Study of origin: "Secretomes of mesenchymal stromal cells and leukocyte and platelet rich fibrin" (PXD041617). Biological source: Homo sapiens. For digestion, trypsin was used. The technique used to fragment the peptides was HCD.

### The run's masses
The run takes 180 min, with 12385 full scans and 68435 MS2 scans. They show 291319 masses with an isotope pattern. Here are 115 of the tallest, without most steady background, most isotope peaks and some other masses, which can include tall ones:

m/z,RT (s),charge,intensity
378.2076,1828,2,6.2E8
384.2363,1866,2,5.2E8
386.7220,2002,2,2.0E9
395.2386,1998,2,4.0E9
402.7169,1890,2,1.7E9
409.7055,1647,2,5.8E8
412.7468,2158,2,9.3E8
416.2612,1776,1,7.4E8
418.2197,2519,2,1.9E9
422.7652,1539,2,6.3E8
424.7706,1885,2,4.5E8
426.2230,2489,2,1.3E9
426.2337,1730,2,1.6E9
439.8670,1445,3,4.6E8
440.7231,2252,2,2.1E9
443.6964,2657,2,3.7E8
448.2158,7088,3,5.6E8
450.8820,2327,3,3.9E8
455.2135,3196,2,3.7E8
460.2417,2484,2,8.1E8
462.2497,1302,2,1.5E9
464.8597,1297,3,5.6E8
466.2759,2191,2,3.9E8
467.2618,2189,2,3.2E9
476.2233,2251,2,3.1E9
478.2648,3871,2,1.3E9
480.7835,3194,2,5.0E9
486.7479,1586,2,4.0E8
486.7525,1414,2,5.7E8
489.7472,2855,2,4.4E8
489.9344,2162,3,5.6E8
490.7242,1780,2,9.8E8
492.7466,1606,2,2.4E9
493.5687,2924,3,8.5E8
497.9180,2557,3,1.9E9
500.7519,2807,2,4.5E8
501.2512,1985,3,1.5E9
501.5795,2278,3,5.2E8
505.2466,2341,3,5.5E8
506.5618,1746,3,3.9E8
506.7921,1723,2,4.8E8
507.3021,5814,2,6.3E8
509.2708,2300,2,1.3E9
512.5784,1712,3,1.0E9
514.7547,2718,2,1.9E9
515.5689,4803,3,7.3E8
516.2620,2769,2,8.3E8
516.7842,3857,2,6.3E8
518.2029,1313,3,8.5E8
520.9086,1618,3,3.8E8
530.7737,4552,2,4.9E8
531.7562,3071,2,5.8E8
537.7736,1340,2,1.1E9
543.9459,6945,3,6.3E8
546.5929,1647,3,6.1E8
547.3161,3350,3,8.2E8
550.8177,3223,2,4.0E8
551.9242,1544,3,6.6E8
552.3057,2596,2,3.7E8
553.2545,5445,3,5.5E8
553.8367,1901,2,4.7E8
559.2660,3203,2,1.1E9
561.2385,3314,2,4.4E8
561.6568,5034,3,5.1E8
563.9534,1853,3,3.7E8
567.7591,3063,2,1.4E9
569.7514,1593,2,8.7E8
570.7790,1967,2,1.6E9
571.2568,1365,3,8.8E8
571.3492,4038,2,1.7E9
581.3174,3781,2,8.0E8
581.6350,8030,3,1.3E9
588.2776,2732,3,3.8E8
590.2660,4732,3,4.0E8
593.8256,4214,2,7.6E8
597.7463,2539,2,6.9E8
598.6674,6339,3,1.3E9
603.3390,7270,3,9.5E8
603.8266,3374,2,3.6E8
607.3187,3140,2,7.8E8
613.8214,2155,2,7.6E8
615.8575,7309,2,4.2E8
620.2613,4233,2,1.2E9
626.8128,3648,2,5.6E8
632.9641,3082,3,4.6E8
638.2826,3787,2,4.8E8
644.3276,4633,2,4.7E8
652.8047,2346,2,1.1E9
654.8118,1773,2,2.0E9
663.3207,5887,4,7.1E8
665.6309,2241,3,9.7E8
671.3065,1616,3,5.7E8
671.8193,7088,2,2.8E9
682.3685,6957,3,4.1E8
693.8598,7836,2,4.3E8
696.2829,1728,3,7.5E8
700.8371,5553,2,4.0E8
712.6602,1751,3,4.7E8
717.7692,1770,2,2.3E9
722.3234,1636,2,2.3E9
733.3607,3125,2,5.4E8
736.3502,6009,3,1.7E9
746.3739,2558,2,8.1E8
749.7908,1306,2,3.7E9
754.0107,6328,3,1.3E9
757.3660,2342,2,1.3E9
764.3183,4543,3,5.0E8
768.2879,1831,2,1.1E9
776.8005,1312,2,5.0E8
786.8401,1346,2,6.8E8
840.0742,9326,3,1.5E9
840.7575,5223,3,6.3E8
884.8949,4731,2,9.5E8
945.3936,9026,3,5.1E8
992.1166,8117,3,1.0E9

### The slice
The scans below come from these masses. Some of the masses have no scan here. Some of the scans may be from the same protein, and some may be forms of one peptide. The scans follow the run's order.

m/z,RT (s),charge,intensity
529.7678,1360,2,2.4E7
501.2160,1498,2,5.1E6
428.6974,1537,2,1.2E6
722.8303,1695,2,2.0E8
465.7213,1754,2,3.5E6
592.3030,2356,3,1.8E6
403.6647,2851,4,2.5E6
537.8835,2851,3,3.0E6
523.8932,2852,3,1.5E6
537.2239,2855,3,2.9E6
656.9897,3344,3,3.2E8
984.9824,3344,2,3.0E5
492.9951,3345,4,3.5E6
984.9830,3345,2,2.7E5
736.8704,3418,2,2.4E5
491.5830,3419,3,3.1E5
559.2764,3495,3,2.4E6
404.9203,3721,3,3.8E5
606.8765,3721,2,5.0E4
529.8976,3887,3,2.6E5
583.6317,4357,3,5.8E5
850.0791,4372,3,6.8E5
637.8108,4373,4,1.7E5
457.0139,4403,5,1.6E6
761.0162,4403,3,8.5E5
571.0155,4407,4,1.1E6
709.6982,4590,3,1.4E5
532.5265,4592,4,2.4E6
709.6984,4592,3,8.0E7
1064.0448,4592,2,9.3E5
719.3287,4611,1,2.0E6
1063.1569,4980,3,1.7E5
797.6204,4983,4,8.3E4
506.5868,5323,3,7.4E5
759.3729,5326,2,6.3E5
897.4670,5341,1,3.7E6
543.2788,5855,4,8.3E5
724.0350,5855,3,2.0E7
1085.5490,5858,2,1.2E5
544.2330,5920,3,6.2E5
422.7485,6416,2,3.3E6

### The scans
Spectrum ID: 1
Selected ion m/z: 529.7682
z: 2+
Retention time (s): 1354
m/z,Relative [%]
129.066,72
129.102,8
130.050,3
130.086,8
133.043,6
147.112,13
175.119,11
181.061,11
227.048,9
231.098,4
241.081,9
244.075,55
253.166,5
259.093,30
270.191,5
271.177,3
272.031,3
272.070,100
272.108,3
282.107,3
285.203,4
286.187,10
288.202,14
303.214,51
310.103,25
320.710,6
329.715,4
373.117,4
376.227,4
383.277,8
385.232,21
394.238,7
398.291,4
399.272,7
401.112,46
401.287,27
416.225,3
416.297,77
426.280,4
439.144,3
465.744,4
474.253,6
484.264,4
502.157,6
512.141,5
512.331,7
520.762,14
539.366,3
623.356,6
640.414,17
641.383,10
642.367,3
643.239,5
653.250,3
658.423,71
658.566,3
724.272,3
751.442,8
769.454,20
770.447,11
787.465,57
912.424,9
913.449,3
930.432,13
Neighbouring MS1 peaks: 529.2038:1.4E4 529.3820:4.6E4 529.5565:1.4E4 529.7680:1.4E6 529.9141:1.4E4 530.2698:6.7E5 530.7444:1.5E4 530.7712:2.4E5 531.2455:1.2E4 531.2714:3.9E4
Marked peaks: 147.11 -> y1, 303.21 -> y2, 416.30 -> y3, 658.42 -> y5, 329.72 -> y5^2, 787.47 -> y6, 394.24 -> y6^2, 474.25 -> y7^2, 272.07 -> b2, 401.11 -> b3, 643.24 -> b5, 912.42 -> b7, 129.10 -> y1-H2O, 130.09 -> y1-NH3, 285.20 -> y2-H2O, 286.19 -> y2-NH3, 399.27 -> y3-NH3, 640.41 -> y5-H2O, 320.71 -> y5-H2O^2, 769.45 -> y6-H2O, 770.45 -> y6-NH3, 385.23 -> y6-H2O^2, 512.14 -> b4-H2O, 244.08 -> a2, 373.12 -> a3, 520.76 -> prec-H2O^2, 231.10 -> int EE-CO, 241.08 -> int EE-H2O, 259.09 -> int EE, 270.19 -> int IR, 383.28 -> int IIR, 133.04 -> Imm-C(cam)
What it could be:
1. [-18.0106]-EC[+57.0215]EEIIRK | 90%

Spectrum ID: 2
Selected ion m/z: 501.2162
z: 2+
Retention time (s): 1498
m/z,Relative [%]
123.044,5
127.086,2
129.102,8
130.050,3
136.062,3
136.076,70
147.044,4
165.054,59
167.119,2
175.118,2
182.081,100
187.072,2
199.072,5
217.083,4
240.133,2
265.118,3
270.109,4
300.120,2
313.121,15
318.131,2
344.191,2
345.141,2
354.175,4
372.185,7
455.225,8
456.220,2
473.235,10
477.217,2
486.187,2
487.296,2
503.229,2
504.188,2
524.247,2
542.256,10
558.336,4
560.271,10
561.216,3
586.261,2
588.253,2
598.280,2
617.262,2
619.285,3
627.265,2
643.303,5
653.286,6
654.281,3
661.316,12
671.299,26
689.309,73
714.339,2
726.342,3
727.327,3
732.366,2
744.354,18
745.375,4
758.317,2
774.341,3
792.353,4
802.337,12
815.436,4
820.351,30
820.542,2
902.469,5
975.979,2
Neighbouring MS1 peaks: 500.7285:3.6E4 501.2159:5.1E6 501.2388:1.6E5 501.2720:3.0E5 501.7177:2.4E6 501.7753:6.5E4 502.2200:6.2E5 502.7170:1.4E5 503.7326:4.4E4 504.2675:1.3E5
Marked peaks: 182.08 -> y1, 313.12 -> y2, 372.19 -> b4, 473.24 -> b5, 560.27 -> b6, 689.31 -> b7, 820.35 -> b8, 354.18 -> b4-H2O, 455.23 -> b5-H2O, 542.26 -> b6-H2O, 671.30 -> b7-H2O, 802.34 -> b8-H2O, 344.19 -> a4, 661.32 -> a7, 792.35 -> a8, 187.07 -> int GE, 199.07 -> int SE-H2O, 217.08 -> int SE, 300.12 -> int ETS-H2O, 318.13 -> int ETS, 345.14 -> int GGET, 136.08 -> Imm-Y
What it could be:
1. KGGETSEMY | 99%

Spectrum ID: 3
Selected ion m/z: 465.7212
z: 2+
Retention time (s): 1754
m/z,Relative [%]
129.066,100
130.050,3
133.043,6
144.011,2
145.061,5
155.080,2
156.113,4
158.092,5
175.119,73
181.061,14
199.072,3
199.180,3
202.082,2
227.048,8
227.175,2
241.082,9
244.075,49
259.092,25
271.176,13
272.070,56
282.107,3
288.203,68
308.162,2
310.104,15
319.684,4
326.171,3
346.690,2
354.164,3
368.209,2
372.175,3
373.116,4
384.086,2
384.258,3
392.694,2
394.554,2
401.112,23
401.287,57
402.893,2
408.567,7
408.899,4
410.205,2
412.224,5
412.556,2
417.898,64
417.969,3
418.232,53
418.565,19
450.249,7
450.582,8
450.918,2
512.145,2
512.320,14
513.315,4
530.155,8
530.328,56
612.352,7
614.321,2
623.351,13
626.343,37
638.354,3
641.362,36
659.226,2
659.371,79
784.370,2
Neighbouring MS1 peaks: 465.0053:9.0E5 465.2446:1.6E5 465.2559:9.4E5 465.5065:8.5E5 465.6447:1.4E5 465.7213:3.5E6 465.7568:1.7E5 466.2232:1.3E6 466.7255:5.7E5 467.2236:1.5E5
Relative to scan 1, this peptide measures about 128.09 Da lighter. Recurring here: scan 1's b2 and b3. Moved by the same mass, divided by the ion's charge: that scan's y2 to 175.12 (y1 here), y3 to 288.20 (y2 here), y5 to 530.33 (y4 here), y6 to 659.37 (y5 here), y7^2 to 410.21 (y6^2 here).
Marked peaks: 175.12 -> y1, 288.20 -> y2, 401.29 -> y3, 530.33 -> y4, 659.37 -> y5, 410.21 -> y6^2, 272.07 -> b2, 401.11 -> b3, 530.16 -> b4, 158.09 -> y1-NH3, 271.18 -> y2-NH3, 384.26 -> y3-NH3, 512.32 -> y4-H2O, 641.36 -> y5-H2O, 512.15 -> b4-H2O, 244.08 -> a2, 373.12 -> a3, 199.18 -> int II-CO, 227.18 -> int II, 241.08 -> int EE-H2O, 259.09 -> int EE, 354.16 -> int EEI-H2O, 372.18 -> int EEI, 133.04 -> Imm-C(cam)
What it could be:
1. [-18.0106]-EC[+57.0215]EEIIR | 90%

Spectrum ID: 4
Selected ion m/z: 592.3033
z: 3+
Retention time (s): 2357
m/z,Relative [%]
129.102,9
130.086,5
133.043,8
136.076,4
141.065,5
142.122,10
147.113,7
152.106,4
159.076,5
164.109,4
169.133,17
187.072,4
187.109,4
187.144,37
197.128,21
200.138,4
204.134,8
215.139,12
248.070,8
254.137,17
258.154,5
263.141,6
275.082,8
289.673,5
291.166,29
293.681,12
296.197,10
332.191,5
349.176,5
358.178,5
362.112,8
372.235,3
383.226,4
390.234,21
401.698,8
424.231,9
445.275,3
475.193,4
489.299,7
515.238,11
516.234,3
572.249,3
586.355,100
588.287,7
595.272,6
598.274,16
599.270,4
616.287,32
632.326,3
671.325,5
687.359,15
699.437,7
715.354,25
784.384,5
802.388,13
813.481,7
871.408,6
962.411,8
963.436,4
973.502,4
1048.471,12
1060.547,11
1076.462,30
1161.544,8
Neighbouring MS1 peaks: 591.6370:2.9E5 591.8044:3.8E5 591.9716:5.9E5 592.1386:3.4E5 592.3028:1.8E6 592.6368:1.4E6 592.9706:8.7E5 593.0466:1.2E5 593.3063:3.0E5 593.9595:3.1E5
Marked peaks: 147.11 -> y1, 204.13 -> y2, 291.17 -> y3, 390.23 -> y4, 489.30 -> y5, 586.36 -> y6, 293.68 -> y6^2, 699.44 -> y7, 813.48 -> y8, 973.50 -> y9, 1060.55 -> y10, 258.15 -> b2, 515.24 -> b4, 616.29 -> b5, 715.35 -> b6, 358.18 -> b6^2, 802.39 -> b7, 401.70 -> b7^2, 962.41 -> b8, 1076.46 -> b9, 595.27 -> b10^2, 129.10 -> y1-H2O, 130.09 -> y1-NH3, 187.11 -> y2-NH3, 598.27 -> b5-H2O, 349.18 -> b6-H2O^2, 784.38 -> b7-H2O, 588.29 -> a5, 687.36 -> a6, 1048.47 -> a9, 169.13 -> int PV-CO, 197.13 -> int PV, 248.07 -> int SC[+57.0215], 275.08 -> int C[+57.0215]N, 296.20 -> int PVV, 362.11 -> int SC[+57.0215]N, 383.23 -> int PVVS, 475.19 -> int SC[+57.0215]NI, 133.04 -> Imm-C(cam)
What it could be:
1. RTPC[+57.0215]TVSC[+57.0215]NIPVVSGK | 99%

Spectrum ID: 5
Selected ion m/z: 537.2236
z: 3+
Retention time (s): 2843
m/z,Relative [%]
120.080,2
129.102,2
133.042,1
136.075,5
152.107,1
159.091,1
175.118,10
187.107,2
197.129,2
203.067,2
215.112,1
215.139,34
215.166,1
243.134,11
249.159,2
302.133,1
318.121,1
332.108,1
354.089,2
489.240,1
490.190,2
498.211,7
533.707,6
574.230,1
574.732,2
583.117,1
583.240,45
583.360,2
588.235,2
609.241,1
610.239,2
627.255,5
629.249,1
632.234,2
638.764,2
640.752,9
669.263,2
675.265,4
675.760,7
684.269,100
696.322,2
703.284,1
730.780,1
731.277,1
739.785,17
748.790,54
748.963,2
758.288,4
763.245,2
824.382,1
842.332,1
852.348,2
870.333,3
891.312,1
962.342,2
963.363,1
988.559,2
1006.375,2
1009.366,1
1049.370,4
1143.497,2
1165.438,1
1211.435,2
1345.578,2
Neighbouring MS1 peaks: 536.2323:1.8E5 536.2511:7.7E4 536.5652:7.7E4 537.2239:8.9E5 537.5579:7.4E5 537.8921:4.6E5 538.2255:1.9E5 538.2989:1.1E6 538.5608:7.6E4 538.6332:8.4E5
Marked peaks: -
What it could be: unidentified

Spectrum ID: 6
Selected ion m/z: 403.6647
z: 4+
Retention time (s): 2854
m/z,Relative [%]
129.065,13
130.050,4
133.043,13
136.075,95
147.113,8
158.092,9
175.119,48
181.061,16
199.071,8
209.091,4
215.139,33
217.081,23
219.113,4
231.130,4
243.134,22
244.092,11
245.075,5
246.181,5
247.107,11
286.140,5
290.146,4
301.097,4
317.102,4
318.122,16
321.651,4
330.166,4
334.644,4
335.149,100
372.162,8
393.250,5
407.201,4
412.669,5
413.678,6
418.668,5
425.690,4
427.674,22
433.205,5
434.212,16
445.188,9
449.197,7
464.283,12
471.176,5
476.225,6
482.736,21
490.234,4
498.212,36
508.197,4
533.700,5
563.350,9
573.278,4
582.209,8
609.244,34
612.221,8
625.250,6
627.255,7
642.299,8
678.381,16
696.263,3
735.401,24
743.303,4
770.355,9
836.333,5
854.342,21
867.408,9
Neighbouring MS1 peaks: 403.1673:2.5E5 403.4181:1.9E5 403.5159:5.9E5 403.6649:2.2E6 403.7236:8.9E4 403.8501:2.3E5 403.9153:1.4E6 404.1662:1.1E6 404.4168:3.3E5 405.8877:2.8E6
Marked peaks: 175.12 -> y1, 335.15 -> y2, 498.21 -> y3, 627.26 -> y4, 243.13 -> b2, 330.17 -> b3, 854.34 -> b8, 158.09 -> y1-NH3, 318.12 -> y2-NH3, 609.24 -> y4-H2O, 836.33 -> b8-H2O, 215.14 -> a2, 199.07 -> int ES-H2O, 217.08 -> int ES, 133.04 -> Imm-C(cam), 136.08 -> Imm-Y
What it could be:
1. LESDVSAQMEYC[+57.0215]R + an aluminium ion in place of three protons (+23.958 Da) (site open) | 90%

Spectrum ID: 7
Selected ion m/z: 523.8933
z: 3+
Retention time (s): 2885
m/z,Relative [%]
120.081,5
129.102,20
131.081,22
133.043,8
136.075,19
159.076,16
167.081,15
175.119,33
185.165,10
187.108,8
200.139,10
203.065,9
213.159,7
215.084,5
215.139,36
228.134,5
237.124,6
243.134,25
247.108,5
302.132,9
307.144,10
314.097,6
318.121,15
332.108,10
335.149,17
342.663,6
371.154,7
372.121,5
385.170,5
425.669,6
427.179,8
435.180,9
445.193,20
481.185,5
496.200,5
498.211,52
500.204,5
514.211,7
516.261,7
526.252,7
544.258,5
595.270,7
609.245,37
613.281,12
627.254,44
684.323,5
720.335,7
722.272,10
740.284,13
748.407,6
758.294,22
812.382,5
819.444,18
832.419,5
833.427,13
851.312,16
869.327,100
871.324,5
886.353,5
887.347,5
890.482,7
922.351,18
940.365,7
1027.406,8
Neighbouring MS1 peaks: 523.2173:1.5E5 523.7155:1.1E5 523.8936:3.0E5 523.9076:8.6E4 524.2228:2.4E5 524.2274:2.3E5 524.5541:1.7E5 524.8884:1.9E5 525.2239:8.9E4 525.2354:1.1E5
Relative to scan 6, this peptide measures about 41.97 Da lighter. Shared peaks include scan 6's b2, y1, y2, y3 and y4. Shifted by that mass: that scan's b8 to 812.38.
Marked peaks: 175.12 -> y1, 335.15 -> y2, 498.21 -> y3, 627.25 -> y4, 758.29 -> y5, 886.35 -> y6, 243.13 -> b2, 445.19 -> b4, 544.26 -> b5, 613.28 -> b6, 684.32 -> b7, 812.38 -> b8, 318.12 -> y2-NH3, 481.19 -> y3-NH3, 609.25 -> y4-H2O, 740.28 -> y5-H2O, 869.33 -> y6-NH3, 940.37 -> y7-NH3, 427.18 -> b4-H2O, 526.25 -> b5-H2O, 595.27 -> b6-H2O, 215.14 -> a2, 516.26 -> a5, 203.07 -> int SD, 302.13 -> int SDV, 314.10 -> int ESD-H2O, 332.11 -> int ESD, 371.15 -> int SDVS[-18.0106], 133.04 -> Imm-C(cam), 136.08 -> Imm-Y
What it could be:
1. LESDVS[-18.0106]AQMEYC[+57.0215]R | 80%

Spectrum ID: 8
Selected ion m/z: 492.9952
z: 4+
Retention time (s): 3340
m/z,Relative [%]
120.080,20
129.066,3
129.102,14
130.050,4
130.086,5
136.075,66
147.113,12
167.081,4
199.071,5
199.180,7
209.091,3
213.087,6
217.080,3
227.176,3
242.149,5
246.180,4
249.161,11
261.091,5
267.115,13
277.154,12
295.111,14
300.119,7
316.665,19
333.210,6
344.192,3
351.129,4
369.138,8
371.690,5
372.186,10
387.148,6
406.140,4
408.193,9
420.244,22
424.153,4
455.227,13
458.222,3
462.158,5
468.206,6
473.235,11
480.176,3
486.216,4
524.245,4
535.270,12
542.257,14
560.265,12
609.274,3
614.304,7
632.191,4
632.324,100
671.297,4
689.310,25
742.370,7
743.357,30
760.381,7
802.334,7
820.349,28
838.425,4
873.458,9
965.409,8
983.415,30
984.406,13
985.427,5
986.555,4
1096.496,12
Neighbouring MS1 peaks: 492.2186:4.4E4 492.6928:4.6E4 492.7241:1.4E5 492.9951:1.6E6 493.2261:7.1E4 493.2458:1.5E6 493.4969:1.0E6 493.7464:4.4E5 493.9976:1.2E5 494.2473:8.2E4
Against scan 2, this peptide measures about 967.53 Da heavier. Shared peaks include scan 2's b4, b5, b6, b7 and b8.
Marked peaks: 147.11 -> y1, 246.18 -> y2, 333.21 -> y3, 420.24 -> y4, 535.27 -> y5, 632.32 -> y6, 316.67 -> y6^2, 760.38 -> y7, 873.46 -> y8, 986.56 -> y9, 372.19 -> b4, 473.24 -> b5, 560.27 -> b6, 689.31 -> b7, 820.35 -> b8, 983.42 -> b9, 1096.50 -> b10, 129.10 -> y1-H2O, 130.09 -> y1-NH3, 742.37 -> y7-H2O, 743.36 -> y7-NH3, 371.69 -> y7-H2O^2, 455.23 -> b5-H2O, 542.26 -> b6-H2O, 671.30 -> b7-H2O, 802.33 -> b8-H2O, 965.41 -> b9-H2O, 344.19 -> a4, 199.07 -> int SE-H2O, 199.18 -> int LI-CO, 213.09 -> int PD, 217.08 -> int SE, 227.18 -> int LI, 242.15 -> int IQ, 249.16 -> int YL-CO, 261.09 -> int EM, 267.12 -> int MY-CO, 277.15 -> int YL, 295.11 -> int MY, 300.12 -> int PDS, 387.15 -> int PDSS, 406.14 -> int EMY-H2O, 408.19 -> int MYL, 424.15 -> int EMY, 486.22 -> int PDSSV, 136.08 -> Imm-Y
What it could be:
1. KGGETSEMYLIQPDSSVK | 99%

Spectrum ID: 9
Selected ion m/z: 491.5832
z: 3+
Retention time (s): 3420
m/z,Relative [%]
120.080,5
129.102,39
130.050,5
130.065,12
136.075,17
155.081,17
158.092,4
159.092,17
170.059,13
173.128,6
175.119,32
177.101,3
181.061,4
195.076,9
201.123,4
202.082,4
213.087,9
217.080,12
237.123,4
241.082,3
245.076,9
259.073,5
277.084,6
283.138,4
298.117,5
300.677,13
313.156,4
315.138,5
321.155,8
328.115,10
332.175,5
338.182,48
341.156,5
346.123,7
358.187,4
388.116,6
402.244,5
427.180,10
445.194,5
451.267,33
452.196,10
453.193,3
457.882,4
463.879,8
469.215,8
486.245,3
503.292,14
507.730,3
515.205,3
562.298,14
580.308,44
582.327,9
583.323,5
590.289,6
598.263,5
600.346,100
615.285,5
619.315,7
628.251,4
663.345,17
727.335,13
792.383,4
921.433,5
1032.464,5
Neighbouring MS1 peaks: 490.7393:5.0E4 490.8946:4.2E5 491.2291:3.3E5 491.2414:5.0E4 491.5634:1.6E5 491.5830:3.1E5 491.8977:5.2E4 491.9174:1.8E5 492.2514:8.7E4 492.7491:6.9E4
Marked peaks: 175.12 -> y1, 402.24 -> y3, 503.29 -> y4, 600.35 -> y5, 300.68 -> y5^2, 245.08 -> b2, 346.12 -> b3, 445.19 -> b4, 158.09 -> y1-NH3, 582.33 -> y5-H2O, 583.32 -> y5-NH3, 328.12 -> b3-H2O, 427.18 -> b4-H2O, 628.25 -> b6-H2O, 217.08 -> a2
What it could be:
1. DETVNSNIPTNLR | 99%

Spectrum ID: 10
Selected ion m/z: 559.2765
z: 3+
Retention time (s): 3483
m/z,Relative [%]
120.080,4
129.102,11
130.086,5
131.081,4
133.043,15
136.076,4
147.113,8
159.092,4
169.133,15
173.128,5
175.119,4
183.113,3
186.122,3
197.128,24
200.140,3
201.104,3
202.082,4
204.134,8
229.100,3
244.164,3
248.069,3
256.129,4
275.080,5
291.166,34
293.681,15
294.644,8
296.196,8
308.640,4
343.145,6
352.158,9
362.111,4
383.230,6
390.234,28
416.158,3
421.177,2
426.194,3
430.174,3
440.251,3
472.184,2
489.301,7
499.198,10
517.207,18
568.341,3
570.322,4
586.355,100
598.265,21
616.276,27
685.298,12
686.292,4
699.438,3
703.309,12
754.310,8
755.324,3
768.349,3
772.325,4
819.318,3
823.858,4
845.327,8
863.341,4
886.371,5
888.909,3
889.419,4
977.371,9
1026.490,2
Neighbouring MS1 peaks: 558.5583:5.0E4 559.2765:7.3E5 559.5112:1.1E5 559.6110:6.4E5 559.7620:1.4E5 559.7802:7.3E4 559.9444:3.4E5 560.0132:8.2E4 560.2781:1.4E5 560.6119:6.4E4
Against scan 4, the neutral mass is about 99.08 Da lighter. Shared peaks include scan 4's y1, y2, y3, y4, y5, y6, y6^2 and y7. Shifted by that mass: scan 4's b4 to 416.16 (b3 here), b5 to 517.21 (b4 here), b6 to 616.28 (b5 here), b7 to 703.31 (b6 here), b8 to 863.34 (b7 here).
Marked peaks: 147.11 -> y1, 204.13 -> y2, 291.17 -> y3, 390.23 -> y4, 489.30 -> y5, 586.36 -> y6, 293.68 -> y6^2, 699.44 -> y7, 256.13 -> b2, 416.16 -> b3, 517.21 -> b4, 616.28 -> b5, 703.31 -> b6, 863.34 -> b7, 129.10 -> y1-H2O, 130.09 -> y1-NH3, 186.12 -> y2-H2O, 568.34 -> y6-H2O, 499.20 -> b4-H2O, 598.27 -> b5-H2O, 685.30 -> b6-H2O, 845.33 -> b7-H2O, 131.08 -> a1, 169.13 -> int PV-CO, 197.13 -> int PV, 248.07 -> int SC[+57.0215], 275.08 -> int C[+57.0215]N, 296.20 -> int PVV, 362.11 -> int SC[+57.0215]N, 383.23 -> int PVVS, 440.25 -> int PVVSG, 133.04 -> Imm-C(cam)
What it could be:
1. [+57.0215]-TPC[+57.0215]TVSC[+57.0215]NIPVVSGK | 75%

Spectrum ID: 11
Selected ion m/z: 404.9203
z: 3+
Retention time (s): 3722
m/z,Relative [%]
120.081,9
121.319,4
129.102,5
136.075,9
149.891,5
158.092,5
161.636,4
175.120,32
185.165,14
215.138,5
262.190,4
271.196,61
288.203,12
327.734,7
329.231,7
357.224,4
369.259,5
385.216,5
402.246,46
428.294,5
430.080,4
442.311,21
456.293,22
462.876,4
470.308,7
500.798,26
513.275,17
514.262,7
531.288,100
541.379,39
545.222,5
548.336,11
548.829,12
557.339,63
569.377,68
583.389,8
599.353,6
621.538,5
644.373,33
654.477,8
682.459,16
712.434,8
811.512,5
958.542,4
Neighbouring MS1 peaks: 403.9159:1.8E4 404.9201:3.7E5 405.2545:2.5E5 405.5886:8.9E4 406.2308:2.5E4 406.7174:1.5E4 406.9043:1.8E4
Marked peaks: 175.12 -> y1, 288.20 -> y2, 402.25 -> y3, 531.29 -> y4, 644.37 -> y5, 500.80 -> y8^2, 557.34 -> y9^2, 369.26 -> b3, 456.29 -> b4, 569.38 -> b5, 682.46 -> b6, 811.51 -> b7, 158.09 -> y1-NH3, 385.22 -> y3-NH3, 513.28 -> y4-H2O, 514.26 -> y4-NH3, 548.34 -> y9-H2O^2, 548.83 -> y9-NH3^2, 185.17 -> a2, 541.38 -> a5, 357.22 -> int LRS, 470.31 -> int LRSI
What it could be:
1. VLRSILENLR | 99%

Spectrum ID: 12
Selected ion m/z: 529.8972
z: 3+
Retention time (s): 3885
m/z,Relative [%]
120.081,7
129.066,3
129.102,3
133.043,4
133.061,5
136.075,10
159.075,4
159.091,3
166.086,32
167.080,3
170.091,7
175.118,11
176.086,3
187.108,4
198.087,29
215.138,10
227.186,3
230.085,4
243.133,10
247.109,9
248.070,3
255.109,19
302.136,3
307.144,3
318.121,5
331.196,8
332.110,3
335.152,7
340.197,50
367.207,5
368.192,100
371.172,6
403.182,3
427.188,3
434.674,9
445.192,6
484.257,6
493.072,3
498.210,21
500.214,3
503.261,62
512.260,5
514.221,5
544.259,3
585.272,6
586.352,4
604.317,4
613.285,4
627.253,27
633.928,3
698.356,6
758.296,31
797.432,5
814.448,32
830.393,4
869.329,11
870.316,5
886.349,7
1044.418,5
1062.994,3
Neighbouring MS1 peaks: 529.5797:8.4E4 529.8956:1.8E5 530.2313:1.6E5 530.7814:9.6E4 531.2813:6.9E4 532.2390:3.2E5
Compared with scan 6, this peptide measures about 23.96 Da lighter. The peaks in common include that scan's b2, y1, y2, y3 and y4. Shifted by that mass: that scan's b8 to 830.39.
Marked peaks: 175.12 -> y1, 335.15 -> y2, 498.21 -> y3, 627.25 -> y4, 758.30 -> y5, 886.35 -> y6, 1044.42 -> y8, 243.13 -> b2, 445.19 -> b4, 544.26 -> b5, 830.39 -> b8, 318.12 -> y2-NH3, 869.33 -> y6-NH3, 434.67 -> y6-H2O^2, 427.19 -> b4-H2O, 613.29 -> b6-H2O, 215.14 -> a2, 302.14 -> int SDV, 332.11 -> int ESD, 133.04 -> Imm-C(cam), 136.08 -> Imm-Y
What it could be:
1. LESDVSAQMEYC[+57.0215]R | 99%

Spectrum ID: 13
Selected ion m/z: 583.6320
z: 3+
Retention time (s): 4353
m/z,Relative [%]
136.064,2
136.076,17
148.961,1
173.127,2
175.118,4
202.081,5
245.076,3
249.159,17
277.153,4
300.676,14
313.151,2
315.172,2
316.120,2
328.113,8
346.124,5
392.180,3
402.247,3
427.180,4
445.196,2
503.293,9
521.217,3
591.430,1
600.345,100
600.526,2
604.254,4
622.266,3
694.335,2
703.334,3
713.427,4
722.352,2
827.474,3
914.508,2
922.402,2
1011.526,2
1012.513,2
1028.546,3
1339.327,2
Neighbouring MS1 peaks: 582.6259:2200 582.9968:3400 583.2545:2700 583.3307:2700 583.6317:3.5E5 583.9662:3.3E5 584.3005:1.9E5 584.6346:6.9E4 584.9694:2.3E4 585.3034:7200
Compared with scan 9, the neutral mass is about 276.15 Da heavier. Recurring here: scan 9's y1, y3, y4, y5 and y5^2. Shifted by that mass: scan 9's b2 to 521.22 (b4 here), b3 to 622.27 (b5 here).
Marked peaks: 175.12 -> y1, 402.25 -> y3, 503.29 -> y4, 600.35 -> y5, 300.68 -> y5^2, 713.43 -> y6, 827.47 -> y7, 914.51 -> y8, 1028.55 -> y9, 277.15 -> b2, 392.18 -> b3, 521.22 -> b4, 622.27 -> b5, 922.40 -> b8, 1011.53 -> y9-NH3, 604.25 -> b5-H2O, 703.33 -> b6-H2O, 249.16 -> a2, 202.08 -> int NS, 245.08 -> int DE, 313.15 -> int PTN, 328.11 -> int DET-H2O, 346.12 -> int DET, 136.08 -> Imm-Y
What it could be:
1. YIDETVNSNIPTNLR | 99%

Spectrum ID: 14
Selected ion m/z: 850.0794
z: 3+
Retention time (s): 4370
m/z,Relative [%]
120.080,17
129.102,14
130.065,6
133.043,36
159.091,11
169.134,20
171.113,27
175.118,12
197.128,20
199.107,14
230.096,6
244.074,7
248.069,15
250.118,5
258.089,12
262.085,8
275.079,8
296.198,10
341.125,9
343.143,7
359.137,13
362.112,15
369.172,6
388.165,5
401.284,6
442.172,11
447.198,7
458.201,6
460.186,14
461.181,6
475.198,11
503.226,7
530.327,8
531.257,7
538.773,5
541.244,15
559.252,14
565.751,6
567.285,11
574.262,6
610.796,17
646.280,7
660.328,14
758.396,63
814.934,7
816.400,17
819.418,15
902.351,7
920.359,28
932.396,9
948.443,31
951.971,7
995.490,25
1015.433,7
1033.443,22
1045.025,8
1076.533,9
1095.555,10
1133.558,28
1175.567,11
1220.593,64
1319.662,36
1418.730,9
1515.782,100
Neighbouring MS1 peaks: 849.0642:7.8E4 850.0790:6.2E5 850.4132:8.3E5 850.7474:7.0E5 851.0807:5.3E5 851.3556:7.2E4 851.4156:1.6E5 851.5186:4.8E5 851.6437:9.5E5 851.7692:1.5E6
Against scan 3, the neutral mass is about 1617.79 Da heavier. Shared peaks include that scan's y1, y3 and y4.
Marked peaks: 175.12 -> y1, 401.28 -> y3, 530.33 -> y4, 948.44 -> y7, 1076.53 -> y8, 538.77 -> y8^2, 1133.56 -> y9, 567.29 -> y9^2, 1220.59 -> y10, 610.80 -> y10^2, 1319.66 -> y11, 660.33 -> y11^2, 1418.73 -> y12, 1515.78 -> y13, 758.40 -> y13^2, 814.93 -> y14^2, 951.97 -> y16^2, 995.49 -> y17^2, 1045.03 -> y18^2, 1095.56 -> y19^2, 1175.57 -> y20^2, 816.40 -> y21^3, 199.11 -> b2, 359.14 -> b3, 460.19 -> b4, 559.25 -> b5, 646.28 -> b6, 920.36 -> b8, 1033.44 -> b9, 341.13 -> b3-H2O, 442.17 -> b4-H2O, 541.24 -> b5-H2O, 902.35 -> b8-H2O, 1015.43 -> b9-H2O, 171.11 -> a2, 531.26 -> a5, 169.13 -> int PV-CO, 197.13 -> int PV, 230.10 -> int PC[+57.0215]-CO, 244.07 -> int C[+57.0215]T-H2O, 248.07 -> int SC[+57.0215], 258.09 -> int PC[+57.0215], 262.09 -> int C[+57.0215]T, 275.08 -> int C[+57.0215]N, 296.20 -> int PVV, 362.11 -> int SC[+57.0215]N, 388.17 -> int C[+57.0215]NI, 461.18 -> int VSC[+57.0215]N, 475.20 -> int SC[+57.0215]NI, 133.04 -> Imm-C(cam)
What it could be:
1. TPC[+57.0215]TVSC[+57.0215]NIPVVSGKEC[+57.0215]EEIIR | 98%

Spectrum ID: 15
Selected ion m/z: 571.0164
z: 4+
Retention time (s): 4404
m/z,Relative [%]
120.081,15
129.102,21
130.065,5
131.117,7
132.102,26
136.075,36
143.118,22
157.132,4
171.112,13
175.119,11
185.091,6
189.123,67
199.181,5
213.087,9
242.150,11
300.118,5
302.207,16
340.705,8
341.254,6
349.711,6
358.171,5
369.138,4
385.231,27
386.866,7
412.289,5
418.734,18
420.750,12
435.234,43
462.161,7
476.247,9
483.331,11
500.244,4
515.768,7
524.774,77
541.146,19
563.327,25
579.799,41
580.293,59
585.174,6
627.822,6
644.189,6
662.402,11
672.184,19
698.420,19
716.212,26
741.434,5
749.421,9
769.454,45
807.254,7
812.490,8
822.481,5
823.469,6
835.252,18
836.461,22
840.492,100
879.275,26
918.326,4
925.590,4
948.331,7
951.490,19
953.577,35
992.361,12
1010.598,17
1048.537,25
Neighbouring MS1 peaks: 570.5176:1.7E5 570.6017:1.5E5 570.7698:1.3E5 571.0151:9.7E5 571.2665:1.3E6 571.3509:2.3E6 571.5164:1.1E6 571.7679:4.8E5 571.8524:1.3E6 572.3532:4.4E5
Marked peaks: 175.12 -> y1, 435.23 -> y3, 563.33 -> y4, 662.40 -> y5, 749.42 -> y6, 836.46 -> y7, 418.73 -> y7^2, 951.49 -> y8, 476.25 -> y8^2, 1048.54 -> y9, 524.77 -> y9^2, 585.17 -> b6, 716.21 -> b7, 879.28 -> b8, 992.36 -> b9, 515.77 -> y9-H2O^2, 579.80 -> y10-H2O^2, 580.29 -> y10-NH3^2, 185.09 -> int PD-CO, 213.09 -> int PD, 242.15 -> int IQ, 300.12 -> int PDS, 136.08 -> Imm-Y
What it could be:
1. GGETSEMYLIQPDSSVKPYR with an aluminium ion in place of three protons (+23.958 Da); the site is not settled | 90%

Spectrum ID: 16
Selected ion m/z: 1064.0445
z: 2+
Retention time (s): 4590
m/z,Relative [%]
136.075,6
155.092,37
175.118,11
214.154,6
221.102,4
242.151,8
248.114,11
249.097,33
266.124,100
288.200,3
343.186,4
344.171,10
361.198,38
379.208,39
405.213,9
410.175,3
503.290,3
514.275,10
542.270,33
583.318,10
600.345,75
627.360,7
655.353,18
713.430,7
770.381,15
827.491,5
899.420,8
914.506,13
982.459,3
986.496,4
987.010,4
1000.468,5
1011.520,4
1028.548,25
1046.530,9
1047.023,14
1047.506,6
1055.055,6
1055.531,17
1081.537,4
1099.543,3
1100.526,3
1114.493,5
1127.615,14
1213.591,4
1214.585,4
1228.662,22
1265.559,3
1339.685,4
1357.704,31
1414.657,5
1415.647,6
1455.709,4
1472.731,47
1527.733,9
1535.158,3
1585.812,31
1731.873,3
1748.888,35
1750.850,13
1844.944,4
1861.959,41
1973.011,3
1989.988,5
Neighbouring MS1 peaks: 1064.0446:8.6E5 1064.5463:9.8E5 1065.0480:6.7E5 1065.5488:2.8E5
Compared with scan 13, the neutral mass is about 378.20 Da heavier. Shared peaks include that scan's y1, y4, y5, y6, y8 and y9. Moved by the same mass: scan 13's b2 to 655.35 (b5 here), b3 to 770.38 (b6 here), b4 to 899.42 (b7 here), b5 to 1000.47 (b8 here).
Marked peaks: 175.12 -> y1, 288.20 -> y2, 503.29 -> y4, 600.35 -> y5, 713.43 -> y6, 914.51 -> y8, 1028.55 -> y9, 1127.62 -> y10, 1228.66 -> y11, 1357.70 -> y12, 1472.73 -> y13, 1585.81 -> y14, 1748.89 -> y15, 1861.96 -> y16, 266.12 -> b2, 379.21 -> b3, 542.27 -> b4, 655.35 -> b5, 770.38 -> b6, 899.42 -> b7, 1000.47 -> b8, 1099.54 -> b9, 1213.59 -> b10, 1414.66 -> b12, 1527.73 -> b13, 583.32 -> y5-NH3, 1011.52 -> y9-NH3, 1339.69 -> y12-H2O, 1455.71 -> y13-NH3, 1844.94 -> y16-NH3, 1973.01 -> y17-NH3, 987.01 -> y17-NH3^2, 248.11 -> b2-H2O, 249.10 -> b2-NH3, 361.20 -> b3-H2O, 982.46 -> b8-H2O, 1081.54 -> b9-H2O, 514.28 -> a4, 627.36 -> a5, 1055.53 -> prec-NH3^2, 214.15 -> int QL-CO, 242.15 -> int QL, 405.21 -> int QLY, 136.08 -> Imm-Y, 1214.59 -> b10 13C
What it could be:
1. HQLYIDETVNSNIPTNLR | 99%

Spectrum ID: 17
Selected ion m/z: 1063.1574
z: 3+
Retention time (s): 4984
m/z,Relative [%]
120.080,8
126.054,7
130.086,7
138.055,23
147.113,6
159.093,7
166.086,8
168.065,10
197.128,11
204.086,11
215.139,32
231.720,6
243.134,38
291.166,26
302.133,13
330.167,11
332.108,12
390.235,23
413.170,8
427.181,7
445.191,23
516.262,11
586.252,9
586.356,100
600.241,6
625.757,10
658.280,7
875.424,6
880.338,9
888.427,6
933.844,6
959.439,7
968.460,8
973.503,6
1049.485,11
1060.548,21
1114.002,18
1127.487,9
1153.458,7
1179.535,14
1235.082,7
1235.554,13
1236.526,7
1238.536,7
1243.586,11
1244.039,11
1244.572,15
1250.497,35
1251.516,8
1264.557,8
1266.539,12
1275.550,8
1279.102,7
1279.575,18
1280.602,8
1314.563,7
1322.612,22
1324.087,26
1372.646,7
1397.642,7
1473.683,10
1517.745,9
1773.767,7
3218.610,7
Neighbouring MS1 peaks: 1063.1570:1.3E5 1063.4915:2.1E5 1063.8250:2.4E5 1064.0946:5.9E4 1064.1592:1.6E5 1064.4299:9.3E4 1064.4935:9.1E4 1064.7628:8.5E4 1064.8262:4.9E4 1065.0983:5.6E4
Compared with scan 4, the neutral mass is about 1412.56 Da heavier. Recurring here: scan 4's y1, y3, y4, y6, y9 and y10.
Marked peaks: 147.11 -> y1, 291.17 -> y3, 390.24 -> y4, 586.36 -> y6, 973.50 -> y9, 1060.55 -> y10, 1517.75 -> y14, 1049.49 -> y18^2, 1114.00 -> y19^2, 1179.54 -> y20^2, 1243.59 -> y21^2, 1279.10 -> y22^2, 1322.61 -> y23^2, 243.13 -> b2, 330.17 -> b3, 445.19 -> b4, 130.09 -> y1-NH3, 959.44 -> y17-NH3^2, 427.18 -> b4-H2O, 1236.53 -> b11-NH3, 215.14 -> a2, 197.13 -> int PV, 302.13 -> int SDV, 332.11 -> int ESD
What it could be:
1. LESDVSAQMEYC[+57.0215]RTPC[+57.0215]TVSC[+57.0215]NIPVVSGK | 99%

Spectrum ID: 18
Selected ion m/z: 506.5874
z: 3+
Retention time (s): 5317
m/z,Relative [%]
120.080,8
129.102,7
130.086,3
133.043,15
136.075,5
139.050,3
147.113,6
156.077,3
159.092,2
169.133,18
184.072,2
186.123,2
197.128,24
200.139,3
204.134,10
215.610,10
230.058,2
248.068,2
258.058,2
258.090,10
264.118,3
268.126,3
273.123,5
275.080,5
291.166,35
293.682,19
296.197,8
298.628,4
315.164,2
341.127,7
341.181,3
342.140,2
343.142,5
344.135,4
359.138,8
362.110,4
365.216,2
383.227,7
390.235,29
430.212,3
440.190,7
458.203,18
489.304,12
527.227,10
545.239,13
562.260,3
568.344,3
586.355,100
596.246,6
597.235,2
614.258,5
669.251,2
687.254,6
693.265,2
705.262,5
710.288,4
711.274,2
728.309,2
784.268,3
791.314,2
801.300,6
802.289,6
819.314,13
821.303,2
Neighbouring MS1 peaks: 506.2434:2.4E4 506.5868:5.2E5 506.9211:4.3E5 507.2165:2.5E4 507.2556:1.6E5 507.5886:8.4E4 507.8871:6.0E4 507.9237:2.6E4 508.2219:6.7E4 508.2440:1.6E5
Relative to scan 4, this peptide measures about 257.15 Da lighter. Recurring here: scan 4's y1, y2, y3, y4, y5, y6 and y6^2. Shifted by that mass: that scan's b4 to 258.09 (b2 here), b5 to 359.14 (b3 here), b6 to 458.20 (b4 here), b7 to 545.24 (b5 here), b8 to 705.26 (b6 here).
Marked peaks: 147.11 -> y1, 204.13 -> y2, 291.17 -> y3, 390.24 -> y4, 489.30 -> y5, 586.36 -> y6, 293.68 -> y6^2, 258.09 -> b2, 359.14 -> b3, 458.20 -> b4, 545.24 -> b5, 705.26 -> b6, 819.31 -> b7, 129.10 -> y1-H2O, 130.09 -> y1-NH3, 186.12 -> y2-H2O, 568.34 -> y6-H2O, 341.13 -> b3-H2O, 440.19 -> b4-H2O, 527.23 -> b5-H2O, 687.25 -> b6-H2O, 801.30 -> b7-H2O, 802.29 -> b7-NH3, 430.21 -> a4, 791.31 -> a7, 169.13 -> int PV-CO, 197.13 -> int PV, 230.06 -> int SC[+57.0215]-H2O, 248.07 -> int SC[+57.0215], 275.08 -> int C[+57.0215]N, 296.20 -> int PVV, 362.11 -> int SC[+57.0215]N, 383.23 -> int PVVS, 133.04 -> Imm-C(cam)
What it could be:
1. PC[+57.0215]TVSC[+57.0215]NIPVVSGK | 99%

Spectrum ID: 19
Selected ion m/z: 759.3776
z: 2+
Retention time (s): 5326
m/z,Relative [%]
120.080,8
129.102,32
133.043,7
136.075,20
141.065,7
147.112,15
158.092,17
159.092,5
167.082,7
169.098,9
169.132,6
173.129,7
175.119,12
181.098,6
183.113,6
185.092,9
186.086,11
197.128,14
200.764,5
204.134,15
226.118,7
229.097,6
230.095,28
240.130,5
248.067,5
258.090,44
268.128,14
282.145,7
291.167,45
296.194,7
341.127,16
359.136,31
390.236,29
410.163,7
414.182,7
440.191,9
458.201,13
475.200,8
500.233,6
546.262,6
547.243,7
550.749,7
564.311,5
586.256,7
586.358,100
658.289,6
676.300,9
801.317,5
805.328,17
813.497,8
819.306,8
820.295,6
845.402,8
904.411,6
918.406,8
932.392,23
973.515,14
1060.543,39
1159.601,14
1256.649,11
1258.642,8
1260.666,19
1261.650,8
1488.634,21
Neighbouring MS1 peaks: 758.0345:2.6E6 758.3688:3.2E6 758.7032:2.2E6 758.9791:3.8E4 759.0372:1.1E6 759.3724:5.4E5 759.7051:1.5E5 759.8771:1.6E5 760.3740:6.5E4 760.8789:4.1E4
The same neutral mass as scan 18, at another charge and at about the same time. Shared peaks include that scan's b3, b4, b7, y1, y2, y3, y4 and y6.
Marked peaks: 147.11 -> y1, 204.13 -> y2, 291.17 -> y3, 390.24 -> y4, 586.36 -> y6, 813.50 -> y8, 973.52 -> y9, 1060.54 -> y10, 1159.60 -> y11, 1260.67 -> y12, 258.09 -> b2, 359.14 -> b3, 458.20 -> b4, 819.31 -> b7, 932.39 -> b8, 129.10 -> y1-H2O, 341.13 -> b3-H2O, 440.19 -> b4-H2O, 801.32 -> b7-H2O, 230.10 -> a2, 169.13 -> int PV-CO, 197.13 -> int PV, 296.19 -> int PVV, 475.20 -> int SC[+57.0215]NI, 133.04 -> Imm-C(cam)
What it could be:
1. PC[+57.0215]TVSC[+57.0215]NIPVVSGK | 99%

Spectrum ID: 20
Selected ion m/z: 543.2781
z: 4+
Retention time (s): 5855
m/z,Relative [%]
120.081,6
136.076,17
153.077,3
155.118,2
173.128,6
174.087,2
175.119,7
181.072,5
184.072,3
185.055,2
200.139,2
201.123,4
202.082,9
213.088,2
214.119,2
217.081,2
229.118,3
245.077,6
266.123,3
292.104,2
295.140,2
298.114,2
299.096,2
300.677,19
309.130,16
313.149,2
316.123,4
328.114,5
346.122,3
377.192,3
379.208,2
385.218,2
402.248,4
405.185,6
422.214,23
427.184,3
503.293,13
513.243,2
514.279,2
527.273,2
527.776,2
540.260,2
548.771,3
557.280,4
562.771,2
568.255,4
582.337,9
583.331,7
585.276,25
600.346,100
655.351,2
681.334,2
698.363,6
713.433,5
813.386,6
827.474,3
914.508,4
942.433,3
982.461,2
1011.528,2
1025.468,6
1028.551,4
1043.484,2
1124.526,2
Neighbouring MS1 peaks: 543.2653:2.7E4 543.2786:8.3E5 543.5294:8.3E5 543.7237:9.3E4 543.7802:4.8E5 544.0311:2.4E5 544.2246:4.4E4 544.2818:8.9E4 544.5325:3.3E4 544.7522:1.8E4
Compared with scan 16, this peptide measures about 43.01 Da heavier. The peaks in common include scan 16's y1, y4, y5, y6, y8 and y9. Shifted by that mass: scan 16's b2 to 309.13, b3 to 422.21, b4 to 585.28, b5 to 698.36, b6 to 813.39.
Marked peaks: 175.12 -> y1, 402.25 -> y3, 503.29 -> y4, 600.35 -> y5, 300.68 -> y5^2, 713.43 -> y6, 827.47 -> y7, 914.51 -> y8, 1028.55 -> y9, 181.07 -> b1, 309.13 -> b2, 422.21 -> b3, 585.28 -> b4, 698.36 -> b5, 813.39 -> b6, 942.43 -> b7, 1043.48 -> b8, 385.22 -> y3-NH3, 582.34 -> y5-H2O, 1011.53 -> y9-NH3, 292.10 -> b2-NH3, 405.19 -> b3-NH3, 568.26 -> b4-NH3, 681.33 -> b5-NH3, 1025.47 -> b8-H2O, 513.24 -> b8-H2O^2, 1124.53 -> b9-H2O, 562.77 -> b9-H2O^2, 153.08 -> a1, 557.28 -> a4, 173.13 -> int TV-CO, 174.09 -> int NS-CO, 184.07 -> int NS-H2O, 201.12 -> int TV, 202.08 -> int NS, 214.12 -> int VN, 217.08 -> int DE-CO, 229.12 -> int ID, 245.08 -> int DE, 295.14 -> int PTN-H2O, 298.11 -> int NSN-H2O, 313.15 -> int PTN, 316.12 -> int NSN, 328.11 -> int DET-H2O, 346.12 -> int DET, 136.08 -> Imm-Y
What it could be:
1. [+43.0058]-HQLYIDETVNSNIPTNLR | 85%

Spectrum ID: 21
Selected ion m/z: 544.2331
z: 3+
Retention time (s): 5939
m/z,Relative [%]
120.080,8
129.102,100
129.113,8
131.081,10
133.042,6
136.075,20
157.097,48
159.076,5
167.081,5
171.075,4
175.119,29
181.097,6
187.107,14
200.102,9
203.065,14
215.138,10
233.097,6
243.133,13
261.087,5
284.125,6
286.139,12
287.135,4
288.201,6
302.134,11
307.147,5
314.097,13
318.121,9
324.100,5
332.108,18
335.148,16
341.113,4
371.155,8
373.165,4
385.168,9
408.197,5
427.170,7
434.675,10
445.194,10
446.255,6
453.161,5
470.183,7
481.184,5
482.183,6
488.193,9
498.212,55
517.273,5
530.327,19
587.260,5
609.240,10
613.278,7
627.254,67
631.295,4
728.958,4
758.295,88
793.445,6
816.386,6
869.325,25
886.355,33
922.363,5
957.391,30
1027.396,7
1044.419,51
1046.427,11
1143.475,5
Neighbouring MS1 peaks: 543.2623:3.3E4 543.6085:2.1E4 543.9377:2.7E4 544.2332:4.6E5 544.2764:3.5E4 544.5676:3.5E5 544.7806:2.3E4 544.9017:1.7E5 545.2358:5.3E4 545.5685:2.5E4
Relative to scan 12, this peptide measures about 43.01 Da heavier. The peaks in common include scan 12's y1, y2, y3, y4, y5, y6 and y8. Moved by the same mass: scan 12's b2 to 286.14, b4 to 488.19, b5 to 587.26.
Marked peaks: 175.12 -> y1, 335.15 -> y2, 498.21 -> y3, 627.25 -> y4, 758.30 -> y5, 886.36 -> y6, 957.39 -> y7, 1044.42 -> y8, 1143.48 -> y9, 157.10 -> b1, 286.14 -> b2, 373.17 -> b3, 488.19 -> b4, 587.26 -> b5, 318.12 -> y2-NH3, 481.18 -> y3-NH3, 609.24 -> y4-H2O, 869.33 -> y6-NH3, 434.68 -> y6-H2O^2, 1027.40 -> y8-NH3, 470.18 -> b4-H2O, 129.10 -> a1, 131.08 -> int SA-CO, 159.08 -> int SA, 187.11 -> int VS, 200.10 -> int AQ, 203.07 -> int SD, 261.09 -> int ME, 284.13 -> int SDV-H2O, 287.14 -> int SAQ, 302.13 -> int SDV, 314.10 -> int ESD-H2O, 324.10 -> int YC[+57.0215], 332.11 -> int ESD, 129.11 -> Imm-R, 133.04 -> Imm-C(cam), 136.08 -> Imm-Y
What it could be:
1. [+43.0058]-LESDVSAQMEYC[+57.0215]R | 85%

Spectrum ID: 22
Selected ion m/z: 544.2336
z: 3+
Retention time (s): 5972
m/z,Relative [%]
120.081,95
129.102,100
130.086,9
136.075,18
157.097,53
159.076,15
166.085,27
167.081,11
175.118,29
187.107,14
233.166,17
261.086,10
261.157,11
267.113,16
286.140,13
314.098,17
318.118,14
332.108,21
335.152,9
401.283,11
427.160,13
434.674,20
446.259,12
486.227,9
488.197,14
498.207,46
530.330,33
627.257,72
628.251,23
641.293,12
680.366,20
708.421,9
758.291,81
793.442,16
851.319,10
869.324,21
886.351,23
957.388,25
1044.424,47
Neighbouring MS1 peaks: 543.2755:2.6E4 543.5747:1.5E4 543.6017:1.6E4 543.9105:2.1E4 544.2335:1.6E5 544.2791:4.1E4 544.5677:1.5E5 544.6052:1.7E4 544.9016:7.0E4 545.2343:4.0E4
The same precursor as scan 21. The peaks in common include scan 21's y1, y2, y3, y4, y5, y6, y7 and y8.
Marked peaks: 175.12 -> y1, 335.15 -> y2, 498.21 -> y3, 627.26 -> y4, 758.29 -> y5, 886.35 -> y6, 957.39 -> y7, 1044.42 -> y8, 157.10 -> b1, 286.14 -> b2, 488.20 -> b4, 318.12 -> y2-NH3, 869.32 -> y6-NH3, 434.67 -> y6-H2O^2, 129.10 -> a1, 159.08 -> int SA, 187.11 -> int VS, 314.10 -> int ESD-H2O, 332.11 -> int ESD, 136.08 -> Imm-Y
What it could be:
1. [+43.0058]-LESDVSAQMEYC[+57.0215]R | 85%

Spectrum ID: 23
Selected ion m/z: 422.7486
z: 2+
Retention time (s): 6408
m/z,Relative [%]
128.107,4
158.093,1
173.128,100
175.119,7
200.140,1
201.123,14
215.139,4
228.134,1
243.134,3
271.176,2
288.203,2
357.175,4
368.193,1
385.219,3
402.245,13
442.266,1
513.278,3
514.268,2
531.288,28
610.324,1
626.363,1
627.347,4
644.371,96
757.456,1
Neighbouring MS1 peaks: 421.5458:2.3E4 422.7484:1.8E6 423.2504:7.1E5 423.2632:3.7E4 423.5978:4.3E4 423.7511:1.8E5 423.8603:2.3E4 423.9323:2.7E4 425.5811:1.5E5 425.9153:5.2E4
Against scan 11, the neutral mass is about 368.26 Da lighter. The peaks in common include that scan's y1, y2, y3, y4 and y5. Moved by the same mass: scan 11's b5 to 201.12 (b2 here).
Marked peaks: 175.12 -> y1, 288.20 -> y2, 402.25 -> y3, 531.29 -> y4, 644.37 -> y5, 757.46 -> y6, 201.12 -> b2, 158.09 -> y1-NH3, 271.18 -> y2-NH3, 385.22 -> y3-NH3, 513.28 -> y4-H2O, 626.36 -> y5-H2O, 627.35 -> y5-NH3, 173.13 -> a2, 200.14 -> int NL-CO, 215.14 -> int LE-CO, 228.13 -> int NL, 243.13 -> int LE, 357.18 -> int LEN
What it could be:
1. SILENLR | 99%

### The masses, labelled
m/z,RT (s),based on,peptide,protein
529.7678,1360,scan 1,[-18.0106]-EC[+57.0215]EEIIRK,FGB
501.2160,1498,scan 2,KGGETSEMY,FGB
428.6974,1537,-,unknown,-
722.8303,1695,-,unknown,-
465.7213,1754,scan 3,[-18.0106]-EC[+57.0215]EEIIR,FGB
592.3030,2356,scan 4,RTPC[+57.0215]TVSC[+57.0215]NIPVVSGK,FGB
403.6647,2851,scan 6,"LESDVSAQMEYC[+57.0215]R and an aluminium ion in place of three protons (+23.958 Da), position not fixed by the fragments",FGB
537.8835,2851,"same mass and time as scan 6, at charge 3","LESDVSAQMEYC[+57.0215]R, carrying an aluminium ion in place of three protons (+23.958 Da) at an undetermined site",FGB
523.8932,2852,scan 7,LESDVS[-18.0106]AQMEYC[+57.0215]R (uncertain),"FGB, if the peptide is right"
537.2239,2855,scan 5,unknown,-
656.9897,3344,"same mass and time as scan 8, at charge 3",KGGETSEMYLIQPDSSVK,FGB
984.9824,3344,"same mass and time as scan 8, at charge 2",KGGETSEMYLIQPDSSVK,FGB
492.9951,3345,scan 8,KGGETSEMYLIQPDSSVK,FGB
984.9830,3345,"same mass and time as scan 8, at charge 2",KGGETSEMYLIQPDSSVK,FGB
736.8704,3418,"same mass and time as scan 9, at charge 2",DETVNSNIPTNLR,FGB
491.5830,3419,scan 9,DETVNSNIPTNLR,FGB
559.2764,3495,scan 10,[+57.0215]-TPC[+57.0215]TVSC[+57.0215]NIPVVSGK (uncertain),"FGB, if the peptide is right"
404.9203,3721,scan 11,VLRSILENLR,FGB
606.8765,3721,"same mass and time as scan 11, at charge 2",VLRSILENLR,FGB
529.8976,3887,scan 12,LESDVSAQMEYC[+57.0215]R,FGB
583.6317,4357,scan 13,YIDETVNSNIPTNLR,FGB
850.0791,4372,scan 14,TPC[+57.0215]TVSC[+57.0215]NIPVVSGKEC[+57.0215]EEIIR,FGB
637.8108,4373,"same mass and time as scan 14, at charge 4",TPC[+57.0215]TVSC[+57.0215]NIPVVSGKEC[+57.0215]EEIIR,FGB
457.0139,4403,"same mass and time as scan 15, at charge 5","GGETSEMYLIQPDSSVKPYR, carrying an aluminium ion in place of three protons (+23.958 Da) at an undetermined site",FGB
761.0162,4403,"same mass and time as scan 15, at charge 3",GGETSEMYLIQPDSSVKPYR with an aluminium ion in place of three protons (+23.958 Da); the site is not settled,FGB
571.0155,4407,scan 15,GGETSEMYLIQPDSSVKPYR with an aluminium ion in place of three protons (+23.958 Da); the site is not settled,FGB
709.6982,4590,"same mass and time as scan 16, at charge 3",HQLYIDETVNSNIPTNLR,FGB
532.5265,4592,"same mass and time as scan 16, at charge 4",HQLYIDETVNSNIPTNLR,FGB
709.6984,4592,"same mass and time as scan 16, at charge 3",HQLYIDETVNSNIPTNLR,FGB
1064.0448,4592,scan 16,HQLYIDETVNSNIPTNLR,FGB
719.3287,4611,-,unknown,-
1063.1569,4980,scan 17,LESDVSAQMEYC[+57.0215]RTPC[+57.0215]TVSC[+57.0215]NIPVVSGK,FGB
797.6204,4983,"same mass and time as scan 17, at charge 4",LESDVSAQMEYC[+57.0215]RTPC[+57.0215]TVSC[+57.0215]NIPVVSGK,FGB
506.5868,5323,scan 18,PC[+57.0215]TVSC[+57.0215]NIPVVSGK,FGB
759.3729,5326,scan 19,PC[+57.0215]TVSC[+57.0215]NIPVVSGK,FGB
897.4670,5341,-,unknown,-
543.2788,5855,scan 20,[+43.0058]-HQLYIDETVNSNIPTNLR,FGB
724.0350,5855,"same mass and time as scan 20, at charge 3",[+43.0058]-HQLYIDETVNSNIPTNLR,FGB
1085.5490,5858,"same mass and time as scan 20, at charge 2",[+43.0058]-HQLYIDETVNSNIPTNLR,FGB
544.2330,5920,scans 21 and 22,[+43.0058]-LESDVSAQMEYC[+57.0215]R,FGB
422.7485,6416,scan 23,SILENLR,FGB

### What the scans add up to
- Scans 1, 2, 3, 4, 6, 8, 9, 11, 12, 13, 14, 15, 16, 17, 18, 19, 20, 21, 22 and 23: 15 peptides of Fibrinogen beta chain (FGB, P02675). These scans cover residues 179-206 and 212-267 of its 491 residues. Scans 7 and 10 may belong here too.